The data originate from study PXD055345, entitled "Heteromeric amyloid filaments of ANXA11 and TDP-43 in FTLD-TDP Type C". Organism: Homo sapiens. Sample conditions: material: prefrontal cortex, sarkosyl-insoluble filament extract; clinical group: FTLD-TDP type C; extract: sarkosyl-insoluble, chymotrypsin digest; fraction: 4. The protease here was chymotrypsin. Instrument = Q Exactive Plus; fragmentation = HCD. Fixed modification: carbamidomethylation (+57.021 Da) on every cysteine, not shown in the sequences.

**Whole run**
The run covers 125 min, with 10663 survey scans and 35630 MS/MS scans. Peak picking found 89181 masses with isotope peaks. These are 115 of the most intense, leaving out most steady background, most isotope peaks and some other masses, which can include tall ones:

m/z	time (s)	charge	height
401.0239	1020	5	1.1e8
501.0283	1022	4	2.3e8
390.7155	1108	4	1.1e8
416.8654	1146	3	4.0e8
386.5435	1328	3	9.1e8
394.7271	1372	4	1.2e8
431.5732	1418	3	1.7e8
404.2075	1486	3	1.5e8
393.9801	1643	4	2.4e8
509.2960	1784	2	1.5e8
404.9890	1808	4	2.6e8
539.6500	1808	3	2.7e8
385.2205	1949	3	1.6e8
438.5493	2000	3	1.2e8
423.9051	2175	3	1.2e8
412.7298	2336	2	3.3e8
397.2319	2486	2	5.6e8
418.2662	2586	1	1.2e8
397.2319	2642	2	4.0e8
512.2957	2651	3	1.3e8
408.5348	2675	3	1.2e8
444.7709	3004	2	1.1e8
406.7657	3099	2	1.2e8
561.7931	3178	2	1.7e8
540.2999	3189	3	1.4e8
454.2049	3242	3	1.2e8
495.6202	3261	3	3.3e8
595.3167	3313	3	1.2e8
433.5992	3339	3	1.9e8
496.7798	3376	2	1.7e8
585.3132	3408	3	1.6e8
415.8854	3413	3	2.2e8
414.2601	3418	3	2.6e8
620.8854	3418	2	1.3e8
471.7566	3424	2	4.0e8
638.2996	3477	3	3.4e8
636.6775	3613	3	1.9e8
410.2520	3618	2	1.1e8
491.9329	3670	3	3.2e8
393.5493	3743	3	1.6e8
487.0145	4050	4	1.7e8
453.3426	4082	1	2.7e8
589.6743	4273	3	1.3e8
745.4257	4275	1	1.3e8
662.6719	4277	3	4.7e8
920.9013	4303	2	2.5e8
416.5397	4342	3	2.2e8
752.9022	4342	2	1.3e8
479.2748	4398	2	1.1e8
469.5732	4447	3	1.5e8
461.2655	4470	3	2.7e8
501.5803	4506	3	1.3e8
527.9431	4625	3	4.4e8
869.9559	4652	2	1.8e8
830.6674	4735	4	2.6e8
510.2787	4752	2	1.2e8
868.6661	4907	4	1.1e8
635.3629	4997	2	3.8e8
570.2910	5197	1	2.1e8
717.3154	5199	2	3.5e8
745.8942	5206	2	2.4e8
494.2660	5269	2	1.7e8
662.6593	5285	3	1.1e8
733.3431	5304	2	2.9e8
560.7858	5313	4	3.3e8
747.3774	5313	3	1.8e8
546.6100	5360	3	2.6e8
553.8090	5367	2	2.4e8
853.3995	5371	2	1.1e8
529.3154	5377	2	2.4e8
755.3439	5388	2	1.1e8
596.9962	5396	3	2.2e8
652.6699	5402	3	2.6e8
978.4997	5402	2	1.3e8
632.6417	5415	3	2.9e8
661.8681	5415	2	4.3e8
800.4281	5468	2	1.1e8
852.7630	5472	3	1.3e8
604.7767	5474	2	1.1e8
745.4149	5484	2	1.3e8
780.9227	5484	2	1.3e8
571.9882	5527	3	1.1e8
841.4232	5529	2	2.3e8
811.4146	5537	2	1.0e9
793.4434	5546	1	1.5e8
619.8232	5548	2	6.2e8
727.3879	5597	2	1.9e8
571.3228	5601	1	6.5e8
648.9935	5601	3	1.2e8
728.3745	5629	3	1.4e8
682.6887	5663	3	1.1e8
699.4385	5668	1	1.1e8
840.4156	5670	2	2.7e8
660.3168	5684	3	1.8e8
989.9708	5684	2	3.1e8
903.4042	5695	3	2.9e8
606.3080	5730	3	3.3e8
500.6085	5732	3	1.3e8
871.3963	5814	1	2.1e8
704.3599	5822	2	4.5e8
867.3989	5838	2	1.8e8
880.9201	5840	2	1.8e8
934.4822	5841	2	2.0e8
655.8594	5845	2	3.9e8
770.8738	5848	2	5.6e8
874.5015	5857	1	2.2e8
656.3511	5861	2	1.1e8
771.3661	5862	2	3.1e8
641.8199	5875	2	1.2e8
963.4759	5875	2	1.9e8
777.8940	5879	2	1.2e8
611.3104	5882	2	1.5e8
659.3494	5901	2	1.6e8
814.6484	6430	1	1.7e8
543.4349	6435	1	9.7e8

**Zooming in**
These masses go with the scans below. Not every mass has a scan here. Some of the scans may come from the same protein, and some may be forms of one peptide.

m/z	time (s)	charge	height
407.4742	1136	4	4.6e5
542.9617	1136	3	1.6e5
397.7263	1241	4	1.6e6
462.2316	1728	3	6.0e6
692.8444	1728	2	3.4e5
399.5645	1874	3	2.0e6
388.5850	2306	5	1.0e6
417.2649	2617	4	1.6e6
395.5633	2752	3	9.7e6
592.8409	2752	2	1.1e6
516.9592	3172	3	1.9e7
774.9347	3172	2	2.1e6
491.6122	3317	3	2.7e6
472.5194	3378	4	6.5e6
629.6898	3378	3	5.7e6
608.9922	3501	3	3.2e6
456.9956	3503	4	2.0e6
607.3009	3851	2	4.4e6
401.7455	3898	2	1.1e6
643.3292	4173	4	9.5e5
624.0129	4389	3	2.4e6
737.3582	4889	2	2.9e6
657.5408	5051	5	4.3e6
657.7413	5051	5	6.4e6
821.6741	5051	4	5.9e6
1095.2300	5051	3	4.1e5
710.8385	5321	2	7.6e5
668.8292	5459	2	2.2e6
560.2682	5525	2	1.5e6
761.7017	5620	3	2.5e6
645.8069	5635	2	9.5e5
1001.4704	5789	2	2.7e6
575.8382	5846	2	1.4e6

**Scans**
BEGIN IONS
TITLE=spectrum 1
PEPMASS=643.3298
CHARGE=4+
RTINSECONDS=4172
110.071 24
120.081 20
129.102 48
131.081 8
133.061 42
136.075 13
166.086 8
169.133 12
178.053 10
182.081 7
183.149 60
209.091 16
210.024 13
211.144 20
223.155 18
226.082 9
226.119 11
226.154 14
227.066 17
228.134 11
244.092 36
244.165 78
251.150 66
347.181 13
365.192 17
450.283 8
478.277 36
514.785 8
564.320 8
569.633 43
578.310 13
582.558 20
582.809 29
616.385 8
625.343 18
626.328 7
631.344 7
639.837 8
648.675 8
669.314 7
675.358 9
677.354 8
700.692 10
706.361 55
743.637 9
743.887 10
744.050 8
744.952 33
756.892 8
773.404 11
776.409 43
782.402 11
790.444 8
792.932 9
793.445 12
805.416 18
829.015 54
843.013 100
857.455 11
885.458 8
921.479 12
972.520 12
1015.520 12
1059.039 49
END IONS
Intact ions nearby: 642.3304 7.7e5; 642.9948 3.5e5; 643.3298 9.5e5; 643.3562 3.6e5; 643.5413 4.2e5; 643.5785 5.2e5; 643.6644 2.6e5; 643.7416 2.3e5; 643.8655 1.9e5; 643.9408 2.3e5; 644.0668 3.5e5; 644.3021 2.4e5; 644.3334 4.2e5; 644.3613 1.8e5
Interpretation: DQPISSTQESGRLEAGGASPKLRW - 90%
From: Uncharacterized protein C6orf47 (C6orf47, O95873)
Annotation: y(15)²⁺ = 792.93; y(16)²⁺ = 857.46; y(17)²⁺ = 921.48; y(19)²⁺ = 1015.52; y(19)³⁺ = 677.35; y(20)²⁺ = 1059.04; y(20)³⁺ = 706.36; y(21)³⁺ = 744.05; y(22)³⁺ = 776.41; y(22)⁴⁺ = 582.56; b(2) = 244.09; b(2)-H2O = 226.08; b(2)-NH3 = 227.07; y(22)⁴⁺+i = 582.81

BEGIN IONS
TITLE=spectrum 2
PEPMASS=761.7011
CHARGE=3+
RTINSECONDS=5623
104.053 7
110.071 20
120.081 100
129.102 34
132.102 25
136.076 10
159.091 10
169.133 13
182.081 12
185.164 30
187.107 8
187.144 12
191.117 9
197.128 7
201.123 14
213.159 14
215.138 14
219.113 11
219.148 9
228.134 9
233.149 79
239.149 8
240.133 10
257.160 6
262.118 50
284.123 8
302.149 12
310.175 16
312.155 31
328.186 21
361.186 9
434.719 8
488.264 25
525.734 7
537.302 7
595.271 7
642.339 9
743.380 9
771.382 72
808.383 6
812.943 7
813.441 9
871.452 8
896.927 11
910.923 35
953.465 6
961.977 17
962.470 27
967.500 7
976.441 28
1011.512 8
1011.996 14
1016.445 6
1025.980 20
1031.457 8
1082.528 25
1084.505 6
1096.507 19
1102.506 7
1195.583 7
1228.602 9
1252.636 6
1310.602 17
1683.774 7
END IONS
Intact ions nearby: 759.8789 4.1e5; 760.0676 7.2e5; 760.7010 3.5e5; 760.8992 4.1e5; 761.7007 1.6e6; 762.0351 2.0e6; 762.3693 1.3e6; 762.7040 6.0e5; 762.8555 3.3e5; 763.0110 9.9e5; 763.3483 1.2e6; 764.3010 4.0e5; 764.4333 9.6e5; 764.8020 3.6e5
Interpretation: RVTMPGEPVDVACGVDHMVTL - 99%
From: RCC1-like G exchanging factor-like protein (RCC1L, Q96I51)
Annotation: y(1) = 132.10; y(2) = 233.15; y(9) = 1031.46; y(10) = 1102.51; b(4) = 488.26; b(6) = 642.34; b(7) = 771.38; b(8)²⁺ = 434.72; b(9) = 967.50; b(10) = 1082.53; b(12) = 1252.64; b(16) = 1683.77; b(17)²⁺ = 910.92; b(18)²⁺ = 976.44; b(19)²⁺ = 1025.98; y(2)-H2O = 215.14; b(2)-NH3 = 239.15; b(2)-NH3²⁺ = 120.08; a(7) = 743.38; internal PV-CO = 169.13; internal PV = 197.13; internal VT = 201.12; internal PGE = 284.12; internal PVD = 312.16; internal PGEPVD = 595.27; M immonium = 104.05; H immonium = 110.07

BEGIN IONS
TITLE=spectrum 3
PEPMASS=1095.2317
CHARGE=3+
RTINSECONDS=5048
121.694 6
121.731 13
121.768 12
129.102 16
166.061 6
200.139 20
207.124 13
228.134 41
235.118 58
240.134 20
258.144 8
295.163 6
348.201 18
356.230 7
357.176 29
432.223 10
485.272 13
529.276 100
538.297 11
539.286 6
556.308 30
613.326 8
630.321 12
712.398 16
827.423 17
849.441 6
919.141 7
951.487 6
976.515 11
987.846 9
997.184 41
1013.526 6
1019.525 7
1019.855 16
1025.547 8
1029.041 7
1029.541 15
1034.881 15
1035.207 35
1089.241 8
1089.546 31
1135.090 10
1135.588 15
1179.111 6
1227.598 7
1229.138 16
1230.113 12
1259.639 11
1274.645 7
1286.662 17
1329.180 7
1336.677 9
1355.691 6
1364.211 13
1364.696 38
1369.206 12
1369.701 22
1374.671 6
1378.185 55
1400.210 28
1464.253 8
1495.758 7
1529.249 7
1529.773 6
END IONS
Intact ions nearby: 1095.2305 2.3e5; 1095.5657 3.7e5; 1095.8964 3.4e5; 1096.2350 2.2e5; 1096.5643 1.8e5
Interpretation: NLEKAGVDTSPDTQKILVDSREATSVPHIY - 99%
From: Thioredoxin reductase 2, mitochondrial (TXNRD2, Q9NNW7)
Annotation: y(2) = 295.16; y(3) = 432.22; y(4) = 529.28; y(11) = 1259.64; y(11)²⁺ = 630.32; y(12) = 1374.67; y(18)²⁺ = 1029.04; y(20)²⁺ = 1135.09; y(22)²⁺ = 1229.14; y(23)²⁺ = 1286.66; y(25)²⁺ = 1364.70; y(26)²⁺ = 1400.21; y(27)²⁺ = 1464.25; y(28)³⁺ = 1019.53; b(2) = 228.13; b(3) = 357.18; b(4) = 485.27; b(5) = 556.31; b(6) = 613.33; b(7) = 712.40; b(8) = 827.42; b(12) = 1227.60; b(16)²⁺ = 849.44; b(26)²⁺ = 1378.19; y(25)-H2O²⁺ = 1355.69; b(5)-H2O = 538.30; b(5)-NH3 = 539.29; b(26)-H2O²⁺ = 1369.21; b(26)-NH3²⁺ = 1369.70; a(2) = 200.14; p-H2O³⁺ = 1089.24; p-NH3³⁺ = 1089.55; internal PH-CO = 207.12; internal PH = 235.12; internal EK-H2O = 240.13; internal EK = 258.14; internal PHI = 348.20; internal KAGV = 356.23; y(28)³⁺+i = 1019.86; y(18)²⁺+i = 1029.54; y(20)²⁺+i = 1135.59

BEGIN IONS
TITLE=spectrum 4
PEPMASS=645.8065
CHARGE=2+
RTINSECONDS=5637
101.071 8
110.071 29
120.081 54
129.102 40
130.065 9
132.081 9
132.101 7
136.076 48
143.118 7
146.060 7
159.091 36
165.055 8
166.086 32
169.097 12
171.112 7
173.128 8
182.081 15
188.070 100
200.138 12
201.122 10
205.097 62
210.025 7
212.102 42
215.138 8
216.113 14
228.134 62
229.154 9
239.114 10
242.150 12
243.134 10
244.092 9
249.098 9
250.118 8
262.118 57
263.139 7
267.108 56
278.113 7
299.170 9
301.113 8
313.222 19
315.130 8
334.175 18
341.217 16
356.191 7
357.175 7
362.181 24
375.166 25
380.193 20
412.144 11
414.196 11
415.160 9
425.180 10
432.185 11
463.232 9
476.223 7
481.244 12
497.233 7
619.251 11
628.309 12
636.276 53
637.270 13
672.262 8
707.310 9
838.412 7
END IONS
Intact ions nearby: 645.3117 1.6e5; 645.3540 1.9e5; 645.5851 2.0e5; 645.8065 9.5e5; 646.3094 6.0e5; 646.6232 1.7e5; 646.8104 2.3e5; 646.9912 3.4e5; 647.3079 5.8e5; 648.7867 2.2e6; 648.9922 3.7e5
Interpretation: GGLIQDAPNYGW - 99%
From: Thioredoxin reductase 2, mitochondrial (TXNRD2, Q9NNW7)
Annotation: y(1) = 205.10; y(2) = 262.12; y(3) = 425.18; y(5) = 636.28; y(6) = 707.31; b(3) = 228.13; b(4) = 341.22; y(5)-NH3 = 619.25; a(3) = 200.14; a(4) = 313.22; internal QDA = 315.13; internal IQD = 357.18; internal PNY = 375.17; internal PNYG = 432.19; Q immonium = 101.07; Y immonium = 136.08; W immonium = 159.09

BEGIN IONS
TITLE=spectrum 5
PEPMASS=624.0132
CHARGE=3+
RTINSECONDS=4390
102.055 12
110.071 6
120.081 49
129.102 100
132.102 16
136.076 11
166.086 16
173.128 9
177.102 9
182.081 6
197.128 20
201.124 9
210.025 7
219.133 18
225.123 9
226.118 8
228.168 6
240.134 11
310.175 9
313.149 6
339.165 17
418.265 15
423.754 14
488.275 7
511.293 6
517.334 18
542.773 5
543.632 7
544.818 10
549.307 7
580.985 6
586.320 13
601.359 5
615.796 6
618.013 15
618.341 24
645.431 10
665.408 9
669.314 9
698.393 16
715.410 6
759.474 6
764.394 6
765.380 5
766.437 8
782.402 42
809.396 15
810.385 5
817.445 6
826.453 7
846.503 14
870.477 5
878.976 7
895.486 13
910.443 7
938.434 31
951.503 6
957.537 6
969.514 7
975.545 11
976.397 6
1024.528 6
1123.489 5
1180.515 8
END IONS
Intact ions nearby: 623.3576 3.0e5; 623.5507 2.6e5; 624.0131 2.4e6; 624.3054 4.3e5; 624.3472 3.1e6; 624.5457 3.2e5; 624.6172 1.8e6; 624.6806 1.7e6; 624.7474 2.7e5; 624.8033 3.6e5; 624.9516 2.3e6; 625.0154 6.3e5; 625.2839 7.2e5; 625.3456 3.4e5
Interpretation: [-17.0265]-QLNSDKIIESNKVKASL - 99%
From: Alpha-methylacyl-CoA racemase (AMACR, Q9UHK6)
Annotation: y(1) = 132.10; y(2) = 219.13; y(4) = 418.27; y(5) = 517.33; y(6) = 645.43; y(7) = 759.47; y(8) = 846.50; y(8)²⁺ = 423.75; y(9) = 975.55; y(9)²⁺ = 488.28; y(10)²⁺ = 544.82; y(11)²⁺ = 601.36; y(12)²⁺ = 665.41; y(14)²⁺ = 766.44; y(14)³⁺ = 511.29; y(15)³⁺ = 549.31; b(2) = 225.12; b(3) = 339.17; b(6) = 669.31; b(7) = 782.40; b(8) = 895.49; b(9) = 1024.53; b(15)²⁺ = 826.45; y(2)-H2O = 201.12; y(9)-H2O = 957.54; b(7)-H2O = 764.39; b(7)-NH3 = 765.38; b(15)-H2O²⁺ = 817.45; a(2) = 197.13; p-H2O³⁺ = 618.01; p-NH3³⁺ = 618.34; internal KV = 228.17; E immonium = 102.06

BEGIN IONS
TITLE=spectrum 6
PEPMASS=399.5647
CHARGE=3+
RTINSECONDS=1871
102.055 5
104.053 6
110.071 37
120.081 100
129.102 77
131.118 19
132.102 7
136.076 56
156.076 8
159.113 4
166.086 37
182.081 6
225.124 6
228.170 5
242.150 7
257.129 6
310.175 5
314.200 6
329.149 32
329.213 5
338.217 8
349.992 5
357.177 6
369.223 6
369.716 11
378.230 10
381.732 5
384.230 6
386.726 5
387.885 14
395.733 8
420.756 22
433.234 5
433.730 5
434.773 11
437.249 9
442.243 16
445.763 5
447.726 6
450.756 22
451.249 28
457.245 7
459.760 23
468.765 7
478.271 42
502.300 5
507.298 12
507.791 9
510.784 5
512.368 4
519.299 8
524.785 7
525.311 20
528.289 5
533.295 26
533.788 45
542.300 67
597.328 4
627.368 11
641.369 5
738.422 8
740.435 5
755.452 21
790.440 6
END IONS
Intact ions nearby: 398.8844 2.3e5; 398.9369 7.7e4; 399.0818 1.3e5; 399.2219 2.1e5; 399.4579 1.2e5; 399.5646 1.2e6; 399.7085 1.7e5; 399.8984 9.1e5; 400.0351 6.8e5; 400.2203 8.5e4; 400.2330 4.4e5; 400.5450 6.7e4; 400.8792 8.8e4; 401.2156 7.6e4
Interpretation: LQDRKVKYF - 99%
From: Thioredoxin reductase 2, mitochondrial (TXNRD2, Q9NNW7)
Annotation: y(1) = 166.09; y(2) = 329.15; y(3) = 457.25; y(6)²⁺ = 420.76; y(7)²⁺ = 478.27; y(8)²⁺ = 542.30; b(2) = 242.15; b(3) = 357.18; b(5) = 641.37; b(6) = 740.44; b(7)²⁺ = 434.77; y(8)-H2O²⁺ = 533.30; y(8)-NH3²⁺ = 533.79; b(2)-NH3 = 225.12; b(8)-H2O²⁺ = 507.30; b(8)-NH3²⁺ = 507.79; internal KV = 228.17; internal RKVK = 512.37; internal QDRK = 528.29; F immonium = 120.08; Y immonium = 136.08

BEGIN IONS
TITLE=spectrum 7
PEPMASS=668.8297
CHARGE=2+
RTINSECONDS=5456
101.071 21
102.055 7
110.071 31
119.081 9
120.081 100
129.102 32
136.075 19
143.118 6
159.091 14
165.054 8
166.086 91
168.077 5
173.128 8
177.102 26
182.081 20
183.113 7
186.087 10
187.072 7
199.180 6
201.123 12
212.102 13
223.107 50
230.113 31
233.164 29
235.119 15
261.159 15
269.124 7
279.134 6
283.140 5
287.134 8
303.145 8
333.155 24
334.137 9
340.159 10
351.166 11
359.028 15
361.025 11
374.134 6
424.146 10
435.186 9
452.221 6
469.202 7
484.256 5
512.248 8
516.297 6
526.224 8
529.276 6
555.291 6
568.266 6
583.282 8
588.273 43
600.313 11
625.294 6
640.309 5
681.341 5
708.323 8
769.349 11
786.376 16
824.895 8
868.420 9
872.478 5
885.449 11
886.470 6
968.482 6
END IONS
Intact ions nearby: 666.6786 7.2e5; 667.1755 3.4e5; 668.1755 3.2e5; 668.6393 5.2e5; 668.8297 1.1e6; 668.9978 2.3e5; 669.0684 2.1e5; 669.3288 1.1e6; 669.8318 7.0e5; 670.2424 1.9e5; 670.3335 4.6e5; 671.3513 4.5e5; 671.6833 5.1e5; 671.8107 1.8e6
Interpretation: FLGPNAGEVTQGF - 99%
From: Thioredoxin reductase 2, mitochondrial (TXNRD2, Q9NNW7)
Annotation: y(1) = 166.09; y(2) = 223.11; y(3) = 351.17; b(2) = 261.16; b(5) = 529.28; b(6) = 600.31; b(8) = 786.38; b(9) = 885.45; y(3)-H2O = 333.16; y(3)-NH3 = 334.14; y(4)-NH3 = 435.19; b(5)-NH3 = 512.25; b(6)-NH3 = 583.28; b(7)-NH3 = 640.31; b(8)-NH3 = 769.35; b(9)-NH3 = 868.42; b(10)-H2O = 968.48; a(2) = 233.16; internal VT-CO = 173.13; internal VT-H2O = 183.11; internal NA = 186.09; internal GE = 187.07; internal VT = 201.12; internal PN = 212.10; internal TQ = 230.11; internal GPN = 269.12; internal PNA = 283.14; internal TQG = 287.13; internal GPNA = 340.16; internal PNAGE = 469.20; Q immonium = 101.07; E immonium = 102.06; F immonium = 120.08

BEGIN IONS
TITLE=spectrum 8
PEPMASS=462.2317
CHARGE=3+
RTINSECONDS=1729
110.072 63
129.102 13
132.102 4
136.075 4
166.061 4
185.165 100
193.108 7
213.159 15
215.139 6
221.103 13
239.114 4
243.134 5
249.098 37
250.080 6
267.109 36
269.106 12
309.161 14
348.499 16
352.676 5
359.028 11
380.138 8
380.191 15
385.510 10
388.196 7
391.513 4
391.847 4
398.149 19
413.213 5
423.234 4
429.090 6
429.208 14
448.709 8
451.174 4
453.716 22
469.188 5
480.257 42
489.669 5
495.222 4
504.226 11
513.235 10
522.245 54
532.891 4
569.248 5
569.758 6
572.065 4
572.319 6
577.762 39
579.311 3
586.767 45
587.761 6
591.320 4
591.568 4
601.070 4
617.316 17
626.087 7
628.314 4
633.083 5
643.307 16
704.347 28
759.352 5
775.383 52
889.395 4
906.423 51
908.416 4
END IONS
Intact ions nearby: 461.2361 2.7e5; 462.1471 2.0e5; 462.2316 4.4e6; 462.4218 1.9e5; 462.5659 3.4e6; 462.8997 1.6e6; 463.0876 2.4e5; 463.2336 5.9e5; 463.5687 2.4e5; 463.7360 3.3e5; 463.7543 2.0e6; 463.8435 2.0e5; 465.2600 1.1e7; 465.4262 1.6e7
Interpretation: VIEHMASHGTRF - 99%
From: Thioredoxin reductase 2, mitochondrial (TXNRD2, Q9NNW7)
Annotation: y(3) = 423.23; y(4) = 480.26; y(5) = 617.32; y(5)²⁺ = 309.16; y(6) = 704.35; y(6)²⁺ = 352.68; y(7) = 775.38; y(7)²⁺ = 388.20; y(8) = 906.42; y(8)²⁺ = 453.72; y(9)²⁺ = 522.25; y(9)³⁺ = 348.50; y(10)²⁺ = 586.77; y(10)³⁺ = 391.51; y(11)²⁺ = 643.31; y(11)³⁺ = 429.21; b(2) = 213.16; y(8)-NH3 = 889.40; y(9)-H2O²⁺ = 513.24; y(10)-H2O²⁺ = 577.76; a(2) = 185.17; internal IE-CO = 215.14; internal EH-CO = 239.11; internal IE = 243.13; internal EH-H2O = 249.10; internal EH = 267.11; internal HM = 269.11; internal EHM-H2O = 380.14; internal IEH = 380.19; internal EHM = 398.15; internal EHMA = 469.19; H immonium = 110.07; y(10)³⁺+i = 391.85

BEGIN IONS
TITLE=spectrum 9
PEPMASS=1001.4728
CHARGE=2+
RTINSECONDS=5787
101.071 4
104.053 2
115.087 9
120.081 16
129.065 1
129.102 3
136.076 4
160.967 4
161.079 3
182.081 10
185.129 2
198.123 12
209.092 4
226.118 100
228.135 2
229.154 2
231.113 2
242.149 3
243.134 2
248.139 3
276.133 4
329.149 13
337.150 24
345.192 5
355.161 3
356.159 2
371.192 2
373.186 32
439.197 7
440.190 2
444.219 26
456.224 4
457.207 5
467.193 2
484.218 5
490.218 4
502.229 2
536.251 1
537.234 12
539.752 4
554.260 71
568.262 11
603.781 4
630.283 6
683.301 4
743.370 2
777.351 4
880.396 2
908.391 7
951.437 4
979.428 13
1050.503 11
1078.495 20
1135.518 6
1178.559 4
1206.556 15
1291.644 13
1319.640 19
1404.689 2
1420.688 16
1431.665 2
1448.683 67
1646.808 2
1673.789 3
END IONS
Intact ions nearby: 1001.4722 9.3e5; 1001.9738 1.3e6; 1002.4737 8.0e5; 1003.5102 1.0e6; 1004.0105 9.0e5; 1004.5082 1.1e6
Interpretation: RTADGEFMAVGAIEPQFY - 99%
From: Alpha-methylacyl-CoA racemase (AMACR, Q9UHK6)
Annotation: y(1) = 182.08; y(2) = 329.15; y(3) = 457.21; y(4) = 554.26; y(5) = 683.30; b(4) = 444.22; b(6) = 630.28; b(7) = 777.35; b(8) = 908.39; b(9) = 979.43; b(9)²⁺ = 490.22; b(10) = 1078.50; b(10)²⁺ = 539.75; b(11) = 1135.52; b(11)²⁺ = 568.26; b(12) = 1206.56; b(12)²⁺ = 603.78; b(13) = 1319.64; b(14) = 1448.68; b(16) = 1673.79; y(3)-H2O = 439.20; y(4)-H2O = 536.25; y(4)-NH3 = 537.23; b(5)-NH3 = 484.22; b(14)-NH3 = 1431.67; a(8) = 880.40; a(9) = 951.44; a(10) = 1050.50; a(12) = 1178.56; a(13) = 1291.64; a(14) = 1420.69; internal GA = 129.07; internal AI = 185.13; internal PQ-CO = 198.12; internal PQ = 226.12; internal AVG = 228.14; internal GAI = 242.15; internal IE = 243.13; internal QF-CO = 248.14; internal QF = 276.13; internal EPQ-H2O = 337.15; internal EPQ = 355.16; internal GAIE = 371.19; internal PQF = 373.19; internal EPQF = 502.23; Q immonium = 101.07; M immonium = 104.05; F immonium = 120.08; Y immonium = 136.08

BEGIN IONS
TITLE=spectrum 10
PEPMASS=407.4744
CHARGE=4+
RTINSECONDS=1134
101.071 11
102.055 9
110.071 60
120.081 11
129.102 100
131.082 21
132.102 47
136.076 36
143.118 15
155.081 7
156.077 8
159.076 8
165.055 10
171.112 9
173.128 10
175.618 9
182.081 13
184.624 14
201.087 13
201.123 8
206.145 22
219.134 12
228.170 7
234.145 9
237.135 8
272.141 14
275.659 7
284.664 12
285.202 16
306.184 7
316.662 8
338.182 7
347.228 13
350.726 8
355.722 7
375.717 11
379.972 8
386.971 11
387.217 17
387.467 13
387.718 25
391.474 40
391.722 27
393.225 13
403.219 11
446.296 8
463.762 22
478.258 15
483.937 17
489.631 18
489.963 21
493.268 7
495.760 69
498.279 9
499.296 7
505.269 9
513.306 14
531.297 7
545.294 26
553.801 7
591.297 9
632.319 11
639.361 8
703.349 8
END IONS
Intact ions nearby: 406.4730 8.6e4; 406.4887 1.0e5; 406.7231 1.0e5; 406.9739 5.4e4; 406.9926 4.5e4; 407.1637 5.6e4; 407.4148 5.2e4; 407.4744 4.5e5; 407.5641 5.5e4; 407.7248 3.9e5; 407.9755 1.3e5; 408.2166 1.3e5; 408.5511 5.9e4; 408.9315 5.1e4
Interpretation: RKM[+15.9949]AEAVQNHVKSL - 99%
From: Thioredoxin reductase 2, mitochondrial (TXNRD2, Q9NNW7)
Annotation: y(1) = 132.10; y(2) = 219.13; y(3) = 347.23; y(4) = 446.30; y(9)²⁺ = 498.28; b(2) = 285.20; b(5) = 632.32; b(5)²⁺ = 316.66; b(6) = 703.35; b(10)²⁺ = 591.30; y(2)-H2O = 201.12; y(10)-H2O²⁺ = 553.80; p-CH4SO⁴⁺ = 391.47; p-NH3⁴⁺ = 403.22; Q immonium = 101.07; E immonium = 102.06; H immonium = 110.07; p-CH4SO⁴⁺+i = 391.72

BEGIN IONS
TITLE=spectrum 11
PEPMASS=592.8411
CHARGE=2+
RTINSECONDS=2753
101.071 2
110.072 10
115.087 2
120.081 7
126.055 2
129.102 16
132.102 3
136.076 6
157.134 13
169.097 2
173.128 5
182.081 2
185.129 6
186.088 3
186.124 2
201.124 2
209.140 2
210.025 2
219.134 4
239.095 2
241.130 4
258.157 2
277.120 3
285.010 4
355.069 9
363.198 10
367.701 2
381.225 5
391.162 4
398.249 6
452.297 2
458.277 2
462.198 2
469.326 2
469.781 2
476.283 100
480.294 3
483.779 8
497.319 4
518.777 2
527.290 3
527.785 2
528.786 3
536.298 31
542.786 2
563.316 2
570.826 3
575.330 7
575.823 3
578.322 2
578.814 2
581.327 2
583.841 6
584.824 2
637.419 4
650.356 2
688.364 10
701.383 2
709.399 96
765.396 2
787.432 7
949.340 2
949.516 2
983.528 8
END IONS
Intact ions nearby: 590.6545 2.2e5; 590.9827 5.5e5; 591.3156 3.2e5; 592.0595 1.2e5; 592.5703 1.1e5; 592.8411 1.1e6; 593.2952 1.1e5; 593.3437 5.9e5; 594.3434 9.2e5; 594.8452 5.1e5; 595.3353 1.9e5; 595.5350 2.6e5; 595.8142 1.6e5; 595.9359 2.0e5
Interpretation: AIGRVPDTRSL - 99%
From: Thioredoxin reductase 2, mitochondrial (TXNRD2, Q9NNW7)
Annotation: y(1) = 132.10; y(2) = 219.13; y(4) = 476.28; y(6) = 688.36; y(7) = 787.43; b(2) = 185.13; b(4) = 398.25; b(5) = 497.32; b(7) = 709.40; b(9)²⁺ = 483.78; b(10)²⁺ = 527.29; y(2)-H2O = 201.12; y(4)-H2O = 458.28; y(9)-NH3 = 983.53; b(4)-NH3 = 381.23; b(5)-NH3 = 480.29; b(9)-NH3 = 949.52; b(10)-NH3²⁺ = 518.78; a(2) = 157.13; a(5) = 469.33; p-H2O²⁺ = 583.84; internal TR = 258.16

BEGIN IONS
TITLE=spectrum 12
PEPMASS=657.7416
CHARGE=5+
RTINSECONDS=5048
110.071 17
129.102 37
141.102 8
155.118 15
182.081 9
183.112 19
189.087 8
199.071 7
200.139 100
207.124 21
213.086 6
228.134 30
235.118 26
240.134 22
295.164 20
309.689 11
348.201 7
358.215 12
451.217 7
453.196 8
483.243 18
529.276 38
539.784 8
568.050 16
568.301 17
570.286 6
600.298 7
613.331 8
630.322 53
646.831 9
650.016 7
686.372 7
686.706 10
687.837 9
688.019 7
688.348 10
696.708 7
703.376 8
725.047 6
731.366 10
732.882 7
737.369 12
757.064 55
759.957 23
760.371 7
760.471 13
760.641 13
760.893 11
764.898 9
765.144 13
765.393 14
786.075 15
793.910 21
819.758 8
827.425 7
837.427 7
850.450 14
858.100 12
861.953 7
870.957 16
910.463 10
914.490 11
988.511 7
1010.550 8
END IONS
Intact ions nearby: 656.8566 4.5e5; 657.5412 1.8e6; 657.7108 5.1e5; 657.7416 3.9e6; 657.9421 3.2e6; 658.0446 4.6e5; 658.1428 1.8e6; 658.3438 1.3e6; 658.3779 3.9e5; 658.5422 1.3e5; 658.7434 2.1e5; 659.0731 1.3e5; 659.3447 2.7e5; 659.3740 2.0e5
Interpretation: NLEKAGVDTSPDTQKILVDSREATSVPHIY picked at isotope +1 - 98%
From: Thioredoxin reductase 2, mitochondrial (TXNRD2, Q9NNW7)
Annotation: y(1) = 182.08; y(2) = 295.16; y(4) = 529.28; y(11)²⁺ = 630.32; y(12)²⁺ = 687.84; y(13)²⁺ = 737.37; y(14)²⁺ = 793.91; y(15)²⁺ = 850.45; y(18)³⁺ = 686.37; y(20)³⁺ = 757.06; y(21)³⁺ = 786.08; y(22)³⁺ = 819.76; y(23)³⁺ = 858.10; b(2) = 228.13; b(6) = 613.33; b(8) = 827.43; b(9)-H2O = 910.46; a(2) = 200.14; internal TS = 189.09; internal PH-CO = 207.12; internal PD = 213.09; internal PH = 235.12; internal PHI = 348.20; internal PDTQK = 570.29; H immonium = 110.07; y(18)³⁺+i = 686.71

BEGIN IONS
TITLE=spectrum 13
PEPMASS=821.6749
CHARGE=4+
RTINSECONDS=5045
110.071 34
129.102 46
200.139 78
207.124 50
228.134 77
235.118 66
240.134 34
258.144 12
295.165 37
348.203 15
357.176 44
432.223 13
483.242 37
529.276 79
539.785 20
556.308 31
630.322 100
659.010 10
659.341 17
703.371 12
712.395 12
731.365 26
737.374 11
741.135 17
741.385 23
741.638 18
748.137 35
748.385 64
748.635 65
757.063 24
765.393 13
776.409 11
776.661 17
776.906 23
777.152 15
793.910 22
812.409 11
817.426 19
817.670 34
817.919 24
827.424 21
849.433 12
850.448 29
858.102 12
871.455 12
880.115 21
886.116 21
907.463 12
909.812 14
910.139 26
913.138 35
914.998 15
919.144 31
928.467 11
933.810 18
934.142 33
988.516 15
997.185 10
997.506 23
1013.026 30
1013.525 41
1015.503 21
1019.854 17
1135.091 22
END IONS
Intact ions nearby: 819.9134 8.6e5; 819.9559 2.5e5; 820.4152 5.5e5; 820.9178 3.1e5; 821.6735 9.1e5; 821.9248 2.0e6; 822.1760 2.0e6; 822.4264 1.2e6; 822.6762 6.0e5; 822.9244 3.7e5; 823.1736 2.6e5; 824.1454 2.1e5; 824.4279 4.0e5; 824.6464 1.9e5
The same neutral mass as scan 3, at another charge and at about the same time. The peaks in common include that scan's b(7), b(8), b(16)²⁺, y(2), y(3), y(4), y(11)²⁺ and y(20)²⁺.
Interpretation: NLEKAGVDTSPDTQKILVDSREATSVPHIY - 99%
From: Thioredoxin reductase 2, mitochondrial (TXNRD2, Q9NNW7)
Annotation: y(2) = 295.17; y(3) = 432.22; y(4) = 529.28; y(11)²⁺ = 630.32; y(13)²⁺ = 737.37; y(14)²⁺ = 793.91; y(15)²⁺ = 850.45; y(20)²⁺ = 1135.09; y(20)³⁺ = 757.06; y(23)³⁺ = 858.10; y(26)³⁺ = 933.81; b(2) = 228.13; b(3) = 357.18; b(5) = 556.31; b(7) = 712.40; b(8) = 827.42; b(9) = 928.47; b(10) = 1015.50; b(16)²⁺ = 849.43; b(19)²⁺ = 1013.03; b(25)³⁺ = 886.12; b(26)³⁺ = 919.14; b(28)³⁺ = 997.19; a(2) = 200.14; internal PH-CO = 207.12; internal PH = 235.12; internal EK-H2O = 240.13; internal EK = 258.14; internal PHI = 348.20; H immonium = 110.07; y(26)³⁺+i = 934.14; b(19)²⁺+i = 1013.53

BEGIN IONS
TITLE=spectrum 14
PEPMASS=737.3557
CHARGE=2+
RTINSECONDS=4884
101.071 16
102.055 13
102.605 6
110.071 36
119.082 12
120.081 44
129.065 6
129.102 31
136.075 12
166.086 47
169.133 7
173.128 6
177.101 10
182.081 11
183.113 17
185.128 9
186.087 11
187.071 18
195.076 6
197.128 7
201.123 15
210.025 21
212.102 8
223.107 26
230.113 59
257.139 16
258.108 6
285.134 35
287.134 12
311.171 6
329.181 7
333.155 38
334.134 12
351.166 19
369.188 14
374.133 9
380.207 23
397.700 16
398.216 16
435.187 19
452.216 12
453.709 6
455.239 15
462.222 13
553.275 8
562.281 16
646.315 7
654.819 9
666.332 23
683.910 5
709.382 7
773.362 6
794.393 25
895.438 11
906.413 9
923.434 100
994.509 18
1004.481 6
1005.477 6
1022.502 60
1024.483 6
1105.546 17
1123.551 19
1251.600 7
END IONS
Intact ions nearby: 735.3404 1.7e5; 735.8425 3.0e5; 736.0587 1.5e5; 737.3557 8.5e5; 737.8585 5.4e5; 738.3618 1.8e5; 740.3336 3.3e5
Compared with scan 7, this peptide measures about 137.05 Da heavier. Shared peaks include that scan's y(1), y(2) and y(3). Shifted by that mass: that scan's b(2) to 398.22 (b(3) here), b(5) to 666.33 (b(6) here), b(8) to 923.43 (b(9) here), b(9) to 1022.50 (b(10) here).
Interpretation: HFLGPNAGEVTQGF - 99%
From: Thioredoxin reductase 2, mitochondrial (TXNRD2, Q9NNW7)
Annotation: y(1) = 166.09; y(2) = 223.11; y(3) = 351.17; y(4) = 452.22; b(2) = 285.13; b(3) = 398.22; b(4) = 455.24; b(6) = 666.33; b(7)²⁺ = 369.19; b(8) = 794.39; b(8)²⁺ = 397.70; b(9) = 923.43; b(9)²⁺ = 462.22; b(10) = 1022.50; b(11) = 1123.55; b(11)²⁺ = 562.28; b(12) = 1251.60; b(13)²⁺ = 654.82; y(3)-H2O = 333.16; y(4)-NH3 = 435.19; b(3)-H2O = 380.21; b(9)-NH3 = 906.41; b(9)-NH3²⁺ = 453.71; b(10)-NH3 = 1005.48; b(11)-H2O = 1105.55; b(11)-H2O²⁺ = 553.28; a(2) = 257.14; a(9) = 895.44; a(10) = 994.51; internal AG = 129.07; internal VT-CO = 173.13; internal VT-H2O = 183.11; internal NA = 186.09; internal GE = 187.07; internal VT = 201.12; internal PN = 212.10; internal TQ = 230.11; internal AGE = 258.11; internal TQG = 287.13; internal VTQ-H2O = 311.17; internal VTQ = 329.18; Q immonium = 101.07; E immonium = 102.06; H immonium = 110.07; F immonium = 120.08

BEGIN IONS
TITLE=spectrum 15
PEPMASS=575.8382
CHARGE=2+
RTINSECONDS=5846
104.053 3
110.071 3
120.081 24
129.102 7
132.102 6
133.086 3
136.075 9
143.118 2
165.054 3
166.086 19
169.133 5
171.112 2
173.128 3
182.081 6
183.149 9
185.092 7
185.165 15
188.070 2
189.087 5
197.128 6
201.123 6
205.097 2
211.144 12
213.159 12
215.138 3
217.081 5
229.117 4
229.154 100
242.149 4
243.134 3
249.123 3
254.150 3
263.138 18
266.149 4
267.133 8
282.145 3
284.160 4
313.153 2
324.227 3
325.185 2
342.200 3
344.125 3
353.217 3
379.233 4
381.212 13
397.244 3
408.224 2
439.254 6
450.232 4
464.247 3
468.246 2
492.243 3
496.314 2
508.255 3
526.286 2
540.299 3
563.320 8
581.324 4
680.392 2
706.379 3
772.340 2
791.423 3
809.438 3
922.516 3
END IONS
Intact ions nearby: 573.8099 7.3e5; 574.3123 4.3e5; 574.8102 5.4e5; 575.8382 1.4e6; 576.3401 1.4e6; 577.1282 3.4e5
Interpretation: VLEPSPVSLPL - 99%
From: RCC1-like G exchanging factor-like protein (RCC1L, Q96I51)
Annotation: y(1) = 132.10; y(2) = 229.15; b(2) = 213.16; b(3) = 342.20; b(4) = 439.25; b(5) = 526.29; b(8) = 809.44; b(9) = 922.52; y(2)-H2O = 211.14; y(3)-H2O = 324.23; b(8)-H2O = 791.42; a(2) = 185.17; internal SPV-H2O = 266.15; internal PSP = 282.15; internal SPV = 284.16; internal PSPV = 381.21; internal PVSL = 397.24; internal PSPVS = 468.25; internal PSPVSL = 581.32

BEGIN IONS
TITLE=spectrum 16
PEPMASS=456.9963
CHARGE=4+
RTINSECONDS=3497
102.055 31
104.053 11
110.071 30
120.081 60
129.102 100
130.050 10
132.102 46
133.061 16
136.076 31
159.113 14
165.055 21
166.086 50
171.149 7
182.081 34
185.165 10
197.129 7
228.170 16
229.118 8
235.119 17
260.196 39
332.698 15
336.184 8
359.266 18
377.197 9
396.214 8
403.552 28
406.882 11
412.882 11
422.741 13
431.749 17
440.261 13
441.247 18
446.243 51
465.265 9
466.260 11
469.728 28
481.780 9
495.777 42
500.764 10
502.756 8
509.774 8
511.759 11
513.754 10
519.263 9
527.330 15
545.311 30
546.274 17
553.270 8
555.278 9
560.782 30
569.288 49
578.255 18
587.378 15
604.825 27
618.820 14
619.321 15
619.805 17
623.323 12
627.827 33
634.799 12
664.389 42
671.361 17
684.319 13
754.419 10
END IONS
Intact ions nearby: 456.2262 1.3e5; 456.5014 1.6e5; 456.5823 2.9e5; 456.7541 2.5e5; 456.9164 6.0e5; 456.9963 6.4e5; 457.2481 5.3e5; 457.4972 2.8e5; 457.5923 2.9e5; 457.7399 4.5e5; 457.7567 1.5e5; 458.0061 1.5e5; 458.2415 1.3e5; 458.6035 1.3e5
Interpretation: RTVGIHPTCSEEVVKL - 99%
From: Thioredoxin reductase 2, mitochondrial (TXNRD2, Q9NNW7)
Annotation: y(1) = 132.10; y(2) = 260.20; y(3) = 359.27; y(5) = 587.38; b(5) = 527.33; b(6) = 664.39; b(6)²⁺ = 332.70; b(8)²⁺ = 431.75; b(9)²⁺ = 511.76; b(10)²⁺ = 555.28; b(11)²⁺ = 619.81; b(12)²⁺ = 684.32; b(8)-H2O²⁺ = 422.74; b(9)-H2O²⁺ = 502.76; b(10)-H2O²⁺ = 546.27; E immonium = 102.06; H immonium = 110.07

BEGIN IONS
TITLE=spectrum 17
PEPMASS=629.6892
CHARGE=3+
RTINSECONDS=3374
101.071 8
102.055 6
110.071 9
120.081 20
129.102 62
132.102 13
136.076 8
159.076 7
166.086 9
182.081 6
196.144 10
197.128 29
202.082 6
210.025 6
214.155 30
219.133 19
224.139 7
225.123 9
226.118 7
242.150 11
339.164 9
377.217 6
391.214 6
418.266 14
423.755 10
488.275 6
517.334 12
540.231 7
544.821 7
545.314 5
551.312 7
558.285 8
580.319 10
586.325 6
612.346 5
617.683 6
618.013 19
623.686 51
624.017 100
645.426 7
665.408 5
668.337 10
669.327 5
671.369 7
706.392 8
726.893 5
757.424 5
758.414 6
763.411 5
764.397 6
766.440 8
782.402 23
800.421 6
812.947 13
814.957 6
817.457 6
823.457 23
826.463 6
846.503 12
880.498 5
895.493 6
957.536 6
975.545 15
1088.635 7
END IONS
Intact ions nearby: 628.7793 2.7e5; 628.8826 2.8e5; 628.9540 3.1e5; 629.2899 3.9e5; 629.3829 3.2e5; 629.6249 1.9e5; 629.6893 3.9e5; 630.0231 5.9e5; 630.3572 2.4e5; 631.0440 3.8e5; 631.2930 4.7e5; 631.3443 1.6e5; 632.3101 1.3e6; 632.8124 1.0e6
Against scan 5, the neutral mass is about 17.03 Da heavier. Recurring here: that scan's y(6), y(8), y(8)²⁺, y(9), y(9)²⁺, y(10)²⁺, y(12)²⁺ and y(14)²⁺. Moved by the same mass: scan 5's b(2) to 242.15.
Interpretation: QLNSDKIIESNKVKASL - 99%
From: Alpha-methylacyl-CoA racemase (AMACR, Q9UHK6)
Annotation: y(1) = 132.10; y(2) = 219.13; y(4) = 418.27; y(5) = 517.33; y(6) = 645.43; y(8) = 846.50; y(8)²⁺ = 423.76; y(9) = 975.55; y(9)²⁺ = 488.28; y(10) = 1088.64; y(10)²⁺ = 544.82; y(12)²⁺ = 665.41; y(14)²⁺ = 766.44; y(15)²⁺ = 823.46; b(2) = 242.15; y(9)-H2O = 957.54; y(14)-H2O²⁺ = 757.42; b(2)-H2O = 224.14; b(2)-NH3 = 225.12; b(3)-NH3 = 339.16; b(6)-H2O = 668.34; b(6)-NH3 = 669.33; b(7)-NH3 = 782.40; b(7)-H2O²⁺ = 391.21; b(8)-NH3 = 895.49; b(13)-NH3²⁺ = 726.89; a(1) = 101.07; a(2) = 214.16; p-H2O³⁺ = 623.69; p-NH3³⁺ = 624.02; internal AS = 159.08; internal NS = 202.08; E immonium = 102.06

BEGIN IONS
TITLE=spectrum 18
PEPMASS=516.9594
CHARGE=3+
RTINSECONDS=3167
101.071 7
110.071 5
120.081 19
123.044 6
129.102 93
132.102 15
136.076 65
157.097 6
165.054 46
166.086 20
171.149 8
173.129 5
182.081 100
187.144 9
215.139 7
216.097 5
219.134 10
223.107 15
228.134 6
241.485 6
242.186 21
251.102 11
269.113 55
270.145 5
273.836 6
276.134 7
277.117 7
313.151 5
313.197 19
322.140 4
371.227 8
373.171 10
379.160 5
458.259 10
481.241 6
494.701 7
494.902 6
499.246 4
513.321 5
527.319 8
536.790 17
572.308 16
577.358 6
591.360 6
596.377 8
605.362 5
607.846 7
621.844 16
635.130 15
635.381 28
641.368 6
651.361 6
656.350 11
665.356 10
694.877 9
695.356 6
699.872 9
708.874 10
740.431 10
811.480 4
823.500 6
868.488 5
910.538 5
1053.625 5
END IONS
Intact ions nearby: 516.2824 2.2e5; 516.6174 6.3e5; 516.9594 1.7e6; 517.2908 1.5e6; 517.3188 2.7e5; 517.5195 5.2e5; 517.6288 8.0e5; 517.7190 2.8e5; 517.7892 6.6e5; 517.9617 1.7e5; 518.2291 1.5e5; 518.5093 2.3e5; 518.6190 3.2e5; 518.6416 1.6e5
Interpretation: LKESPGKTLVVGASY - 98%
From: Thioredoxin reductase 2, mitochondrial (TXNRD2, Q9NNW7)
Annotation: y(1) = 182.08; y(2) = 269.11; b(2) = 242.19; b(3) = 371.23; b(4) = 458.26; b(7) = 740.43; b(10) = 1053.63; b(10)²⁺ = 527.32; b(12)²⁺ = 605.36; y(2)-H2O = 251.10; y(3)-H2O = 322.14; y(4)-H2O = 379.16; internal GAS = 216.10; internal VGA = 228.13; internal PGKTLV = 596.38; Y immonium = 136.08

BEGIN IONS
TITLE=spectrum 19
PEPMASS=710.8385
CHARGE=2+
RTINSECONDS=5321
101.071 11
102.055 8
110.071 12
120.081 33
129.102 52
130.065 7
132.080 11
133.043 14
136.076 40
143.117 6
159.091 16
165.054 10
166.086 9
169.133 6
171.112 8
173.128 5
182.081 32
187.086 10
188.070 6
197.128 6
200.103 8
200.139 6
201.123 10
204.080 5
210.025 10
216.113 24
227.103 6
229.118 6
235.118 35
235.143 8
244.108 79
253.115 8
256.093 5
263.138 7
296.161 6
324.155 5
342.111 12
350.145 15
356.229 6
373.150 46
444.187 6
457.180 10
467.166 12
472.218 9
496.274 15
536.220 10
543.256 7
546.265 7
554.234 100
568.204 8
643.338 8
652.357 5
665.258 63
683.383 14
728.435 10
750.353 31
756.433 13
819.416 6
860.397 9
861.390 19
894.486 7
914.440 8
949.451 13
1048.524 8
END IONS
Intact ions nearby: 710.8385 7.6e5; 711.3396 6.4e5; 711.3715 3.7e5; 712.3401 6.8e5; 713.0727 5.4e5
Interpretation: GWEVAQPVPHDW - 99%
From: Thioredoxin reductase 2, mitochondrial (TXNRD2, Q9NNW7)
Annotation: y(3) = 457.18; y(4) = 554.23; y(6) = 750.35; y(8) = 949.45; y(9) = 1048.52; b(2) = 244.11; b(3) = 373.15; b(4) = 472.22; b(5) = 543.26; y(1)-H2O = 187.09; y(4)-H2O = 536.22; y(7)-H2O = 860.40; y(7)-NH3 = 861.39; a(2) = 216.11; internal PHD = 350.15; internal PVPHD = 546.27; Q immonium = 101.07; E immonium = 102.06; H immonium = 110.07; W immonium = 159.09

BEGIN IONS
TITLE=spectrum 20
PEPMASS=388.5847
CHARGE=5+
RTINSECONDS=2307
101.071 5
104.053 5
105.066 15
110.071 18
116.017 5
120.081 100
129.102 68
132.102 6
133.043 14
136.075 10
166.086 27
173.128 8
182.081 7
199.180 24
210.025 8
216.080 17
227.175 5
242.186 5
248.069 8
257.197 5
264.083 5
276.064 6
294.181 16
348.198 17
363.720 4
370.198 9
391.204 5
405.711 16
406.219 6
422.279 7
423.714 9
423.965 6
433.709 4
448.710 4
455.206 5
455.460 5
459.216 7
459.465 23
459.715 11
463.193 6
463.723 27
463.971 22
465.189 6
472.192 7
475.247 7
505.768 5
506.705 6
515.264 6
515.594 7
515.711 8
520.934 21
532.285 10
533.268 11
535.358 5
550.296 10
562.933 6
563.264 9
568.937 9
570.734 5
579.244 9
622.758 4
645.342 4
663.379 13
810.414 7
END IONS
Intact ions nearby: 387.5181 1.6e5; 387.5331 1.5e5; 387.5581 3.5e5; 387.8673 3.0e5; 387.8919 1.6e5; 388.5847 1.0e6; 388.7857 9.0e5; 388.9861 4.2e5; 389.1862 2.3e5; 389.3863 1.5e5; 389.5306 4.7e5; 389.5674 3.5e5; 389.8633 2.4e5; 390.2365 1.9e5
Interpretation: not identified

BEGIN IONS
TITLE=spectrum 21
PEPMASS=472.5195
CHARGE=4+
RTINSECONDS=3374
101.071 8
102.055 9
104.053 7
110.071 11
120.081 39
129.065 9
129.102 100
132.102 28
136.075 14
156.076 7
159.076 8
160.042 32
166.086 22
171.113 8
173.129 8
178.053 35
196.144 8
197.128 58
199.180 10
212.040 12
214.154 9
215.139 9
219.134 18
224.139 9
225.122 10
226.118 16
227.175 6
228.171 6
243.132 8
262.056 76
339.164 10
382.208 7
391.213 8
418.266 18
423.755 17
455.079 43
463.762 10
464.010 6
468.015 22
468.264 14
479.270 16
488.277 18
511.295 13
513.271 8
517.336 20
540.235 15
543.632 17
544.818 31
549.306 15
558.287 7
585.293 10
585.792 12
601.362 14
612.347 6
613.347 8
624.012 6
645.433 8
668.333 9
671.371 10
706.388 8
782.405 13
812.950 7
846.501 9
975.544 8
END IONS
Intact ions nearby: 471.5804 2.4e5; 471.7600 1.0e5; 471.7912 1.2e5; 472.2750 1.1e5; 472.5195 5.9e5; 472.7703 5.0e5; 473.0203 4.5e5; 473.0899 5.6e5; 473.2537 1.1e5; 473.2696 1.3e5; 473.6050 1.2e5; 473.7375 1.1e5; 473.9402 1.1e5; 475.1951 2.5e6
The same neutral mass as scan 17, in a different charge state and at about the same time. Recurring here: that scan's y(4), y(5), y(6), y(8), y(8)²⁺, y(9), y(9)²⁺ and y(10)²⁺.
Interpretation: QLNSDKIIESNKVKASL - 99%
From: Alpha-methylacyl-CoA racemase (AMACR, Q9UHK6)
Annotation: y(1) = 132.10; y(2) = 219.13; y(4) = 418.27; y(5) = 517.34; y(6) = 645.43; y(8) = 846.50; y(8)²⁺ = 423.76; y(9) = 975.54; y(9)²⁺ = 488.28; y(10)²⁺ = 544.82; y(11)²⁺ = 601.36; y(14)³⁺ = 511.30; y(15)³⁺ = 549.31; y(9)-H2O²⁺ = 479.27; b(2)-H2O = 224.14; b(2)-NH3 = 225.12; b(3)-NH3 = 339.16; b(6)-H2O = 668.33; b(7)-NH3 = 782.41; b(7)-H2O²⁺ = 391.21; a(1) = 101.07; a(2) = 214.15; p-H2O⁴⁺ = 468.02; p-NH3⁴⁺ = 468.26; E immonium = 102.06

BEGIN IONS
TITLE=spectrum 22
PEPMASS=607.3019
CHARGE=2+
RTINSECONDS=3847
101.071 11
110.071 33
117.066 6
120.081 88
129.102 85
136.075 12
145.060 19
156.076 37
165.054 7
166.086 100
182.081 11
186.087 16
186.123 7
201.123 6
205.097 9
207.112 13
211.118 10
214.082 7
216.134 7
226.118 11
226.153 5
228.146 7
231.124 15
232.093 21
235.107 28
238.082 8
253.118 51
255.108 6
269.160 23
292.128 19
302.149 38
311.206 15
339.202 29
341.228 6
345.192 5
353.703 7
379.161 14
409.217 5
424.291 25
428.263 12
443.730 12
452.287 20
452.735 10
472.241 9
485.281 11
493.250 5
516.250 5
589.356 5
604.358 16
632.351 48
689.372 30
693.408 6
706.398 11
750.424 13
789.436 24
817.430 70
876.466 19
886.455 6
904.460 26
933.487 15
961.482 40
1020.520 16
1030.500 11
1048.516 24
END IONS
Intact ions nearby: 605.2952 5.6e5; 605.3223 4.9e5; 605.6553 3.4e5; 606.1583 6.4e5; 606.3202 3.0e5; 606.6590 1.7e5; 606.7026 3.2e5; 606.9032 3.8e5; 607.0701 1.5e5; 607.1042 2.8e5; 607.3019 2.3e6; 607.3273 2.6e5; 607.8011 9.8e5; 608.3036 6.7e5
Interpretation: ARLSGFGQSGSF - 99%
From: Alpha-methylacyl-CoA racemase (AMACR, Q9UHK6)
Annotation: y(1) = 166.09; y(2) = 253.12; b(2) = 228.15; b(3) = 341.23; b(4) = 428.26; b(5) = 485.28; b(6) = 632.35; b(7) = 689.37; b(7)²⁺ = 345.19; b(8) = 817.43; b(8)²⁺ = 409.22; b(9) = 904.46; b(9)²⁺ = 452.74; b(10) = 961.48; b(11) = 1048.52; y(2)-H2O = 235.11; y(3)-H2O = 292.13; y(4)-H2O = 379.16; b(2)-NH3 = 211.12; b(9)-H2O = 886.46; b(9)-H2O²⁺ = 443.73; b(10)-H2O²⁺ = 472.24; b(11)-H2O = 1030.50; b(11)-NH3²⁺ = 516.25; a(6) = 604.36; a(8) = 789.44; a(9) = 876.47; a(10) = 933.49; a(11) = 1020.52; internal SG-CO = 117.07; internal SG = 145.06; internal GQ = 186.09; internal LS = 201.12; internal GF = 205.10; internal SGS-H2O = 214.08; internal SGS = 232.09; Q immonium = 101.07; F immonium = 120.08

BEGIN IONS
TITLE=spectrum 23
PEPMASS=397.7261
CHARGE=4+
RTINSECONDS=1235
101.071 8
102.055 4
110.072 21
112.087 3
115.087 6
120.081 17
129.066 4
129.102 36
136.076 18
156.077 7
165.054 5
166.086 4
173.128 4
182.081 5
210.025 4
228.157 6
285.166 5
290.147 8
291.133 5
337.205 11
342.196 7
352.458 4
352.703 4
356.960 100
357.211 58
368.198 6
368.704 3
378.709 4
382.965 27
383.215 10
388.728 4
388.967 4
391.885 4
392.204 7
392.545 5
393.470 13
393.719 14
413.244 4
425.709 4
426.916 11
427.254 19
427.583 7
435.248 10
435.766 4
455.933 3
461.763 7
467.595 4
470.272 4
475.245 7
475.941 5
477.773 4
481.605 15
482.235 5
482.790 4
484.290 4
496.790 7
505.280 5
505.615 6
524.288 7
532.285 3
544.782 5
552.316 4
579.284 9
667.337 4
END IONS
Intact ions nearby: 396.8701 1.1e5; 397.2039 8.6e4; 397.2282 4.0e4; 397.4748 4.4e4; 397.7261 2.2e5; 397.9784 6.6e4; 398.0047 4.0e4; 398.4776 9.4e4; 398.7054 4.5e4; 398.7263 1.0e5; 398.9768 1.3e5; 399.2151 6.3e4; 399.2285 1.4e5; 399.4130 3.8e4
Interpretation: GARVVRVDRPGSRY - 99%
From: Alpha-methylacyl-CoA racemase (AMACR, Q9UHK6)
Annotation: y(1) = 182.08; y(4) = 482.24; y(5) = 579.28; y(5)²⁺ = 290.15; y(6)²⁺ = 368.20; y(7)²⁺ = 425.71; y(8)²⁺ = 475.25; y(11)³⁺ = 435.25; b(2) = 129.07; b(3) = 285.17; b(8)²⁺ = 427.25; b(9)³⁺ = 337.21; y(9)-NH3²⁺ = 544.78; b(9)-NH3²⁺ = 496.79; a(2) = 101.07; p-NH3⁴⁺ = 393.47; internal VRVD = 470.27; R-NH3 immonium = 112.09; Y immonium = 136.08; p-NH3⁴⁺+i = 393.72

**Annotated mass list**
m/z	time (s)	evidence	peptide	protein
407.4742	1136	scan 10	RKM[+15.9949]AEAVQNHVKSL	TXNRD2
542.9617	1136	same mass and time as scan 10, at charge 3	RKM[+15.9949]AEAVQNHVKSL	TXNRD2
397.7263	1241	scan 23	GARVVRVDRPGSRY	AMACR
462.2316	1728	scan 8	VIEHMASHGTRF	TXNRD2
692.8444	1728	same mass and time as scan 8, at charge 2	VIEHMASHGTRF	TXNRD2
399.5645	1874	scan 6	LQDRKVKYF	TXNRD2
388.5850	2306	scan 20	unknown	-
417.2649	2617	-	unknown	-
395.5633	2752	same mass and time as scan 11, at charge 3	AIGRVPDTRSL	TXNRD2
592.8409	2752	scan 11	AIGRVPDTRSL	TXNRD2
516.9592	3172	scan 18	LKESPGKTLVVGASY	TXNRD2
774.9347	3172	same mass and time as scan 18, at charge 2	LKESPGKTLVVGASY	TXNRD2
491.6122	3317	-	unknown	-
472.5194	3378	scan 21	QLNSDKIIESNKVKASL	AMACR
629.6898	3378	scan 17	QLNSDKIIESNKVKASL	AMACR
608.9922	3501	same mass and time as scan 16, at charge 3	RTVGIHPTCSEEVVKL	TXNRD2
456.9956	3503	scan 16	RTVGIHPTCSEEVVKL	TXNRD2
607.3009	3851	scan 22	ARLSGFGQSGSF	AMACR
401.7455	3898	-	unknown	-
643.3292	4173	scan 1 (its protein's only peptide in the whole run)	DQPISSTQESGRLEAGGASPKLRW	C6orf47 (rests on one peptide)
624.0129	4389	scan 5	[-17.0265]-QLNSDKIIESNKVKASL	AMACR
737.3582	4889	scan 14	HFLGPNAGEVTQGF	TXNRD2
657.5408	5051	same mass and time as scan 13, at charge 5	NLEKAGVDTSPDTQKILVDSREATSVPHIY	TXNRD2
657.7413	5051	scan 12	NLEKAGVDTSPDTQKILVDSREATSVPHIY picked at isotope +1	TXNRD2
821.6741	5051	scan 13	NLEKAGVDTSPDTQKILVDSREATSVPHIY	TXNRD2
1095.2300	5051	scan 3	NLEKAGVDTSPDTQKILVDSREATSVPHIY	TXNRD2
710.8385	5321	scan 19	GWEVAQPVPHDW	TXNRD2
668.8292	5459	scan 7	FLGPNAGEVTQGF	TXNRD2
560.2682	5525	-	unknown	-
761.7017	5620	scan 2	RVTMPGEPVDVACGVDHMVTL	RCC1L
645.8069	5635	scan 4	GGLIQDAPNYGW	TXNRD2
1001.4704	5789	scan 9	RTADGEFMAVGAIEPQFY	AMACR
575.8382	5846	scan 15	VLEPSPVSLPL	RCC1L

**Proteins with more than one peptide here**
- Scans 2 and 15: 2 peptides of RCC1-like G exchanging factor-like protein (RCC1L, Q96I51). These scans cover residues 158-168 and 439-459 of its 464 residues.
- Scans 3, 4, 6, 7, 8, 10, 11, 12, 13, 14, 16, 18 and 19: 11 peptides of Thioredoxin reductase 2, mitochondrial (TXNRD2, Q9NNW7). These scans cover residues 104-139, 147-155, 214-228, 264-275, 315-355, 464-477 and 492-507 of its 524 residues.
- Scans 5, 9, 17, 21, 22 and 23: 4 peptides of Alpha-methylacyl-CoA racemase (AMACR, Q9UHK6). These scans cover residues 28-41, 105-116, 224-241 and 366-382 of its 382 residues.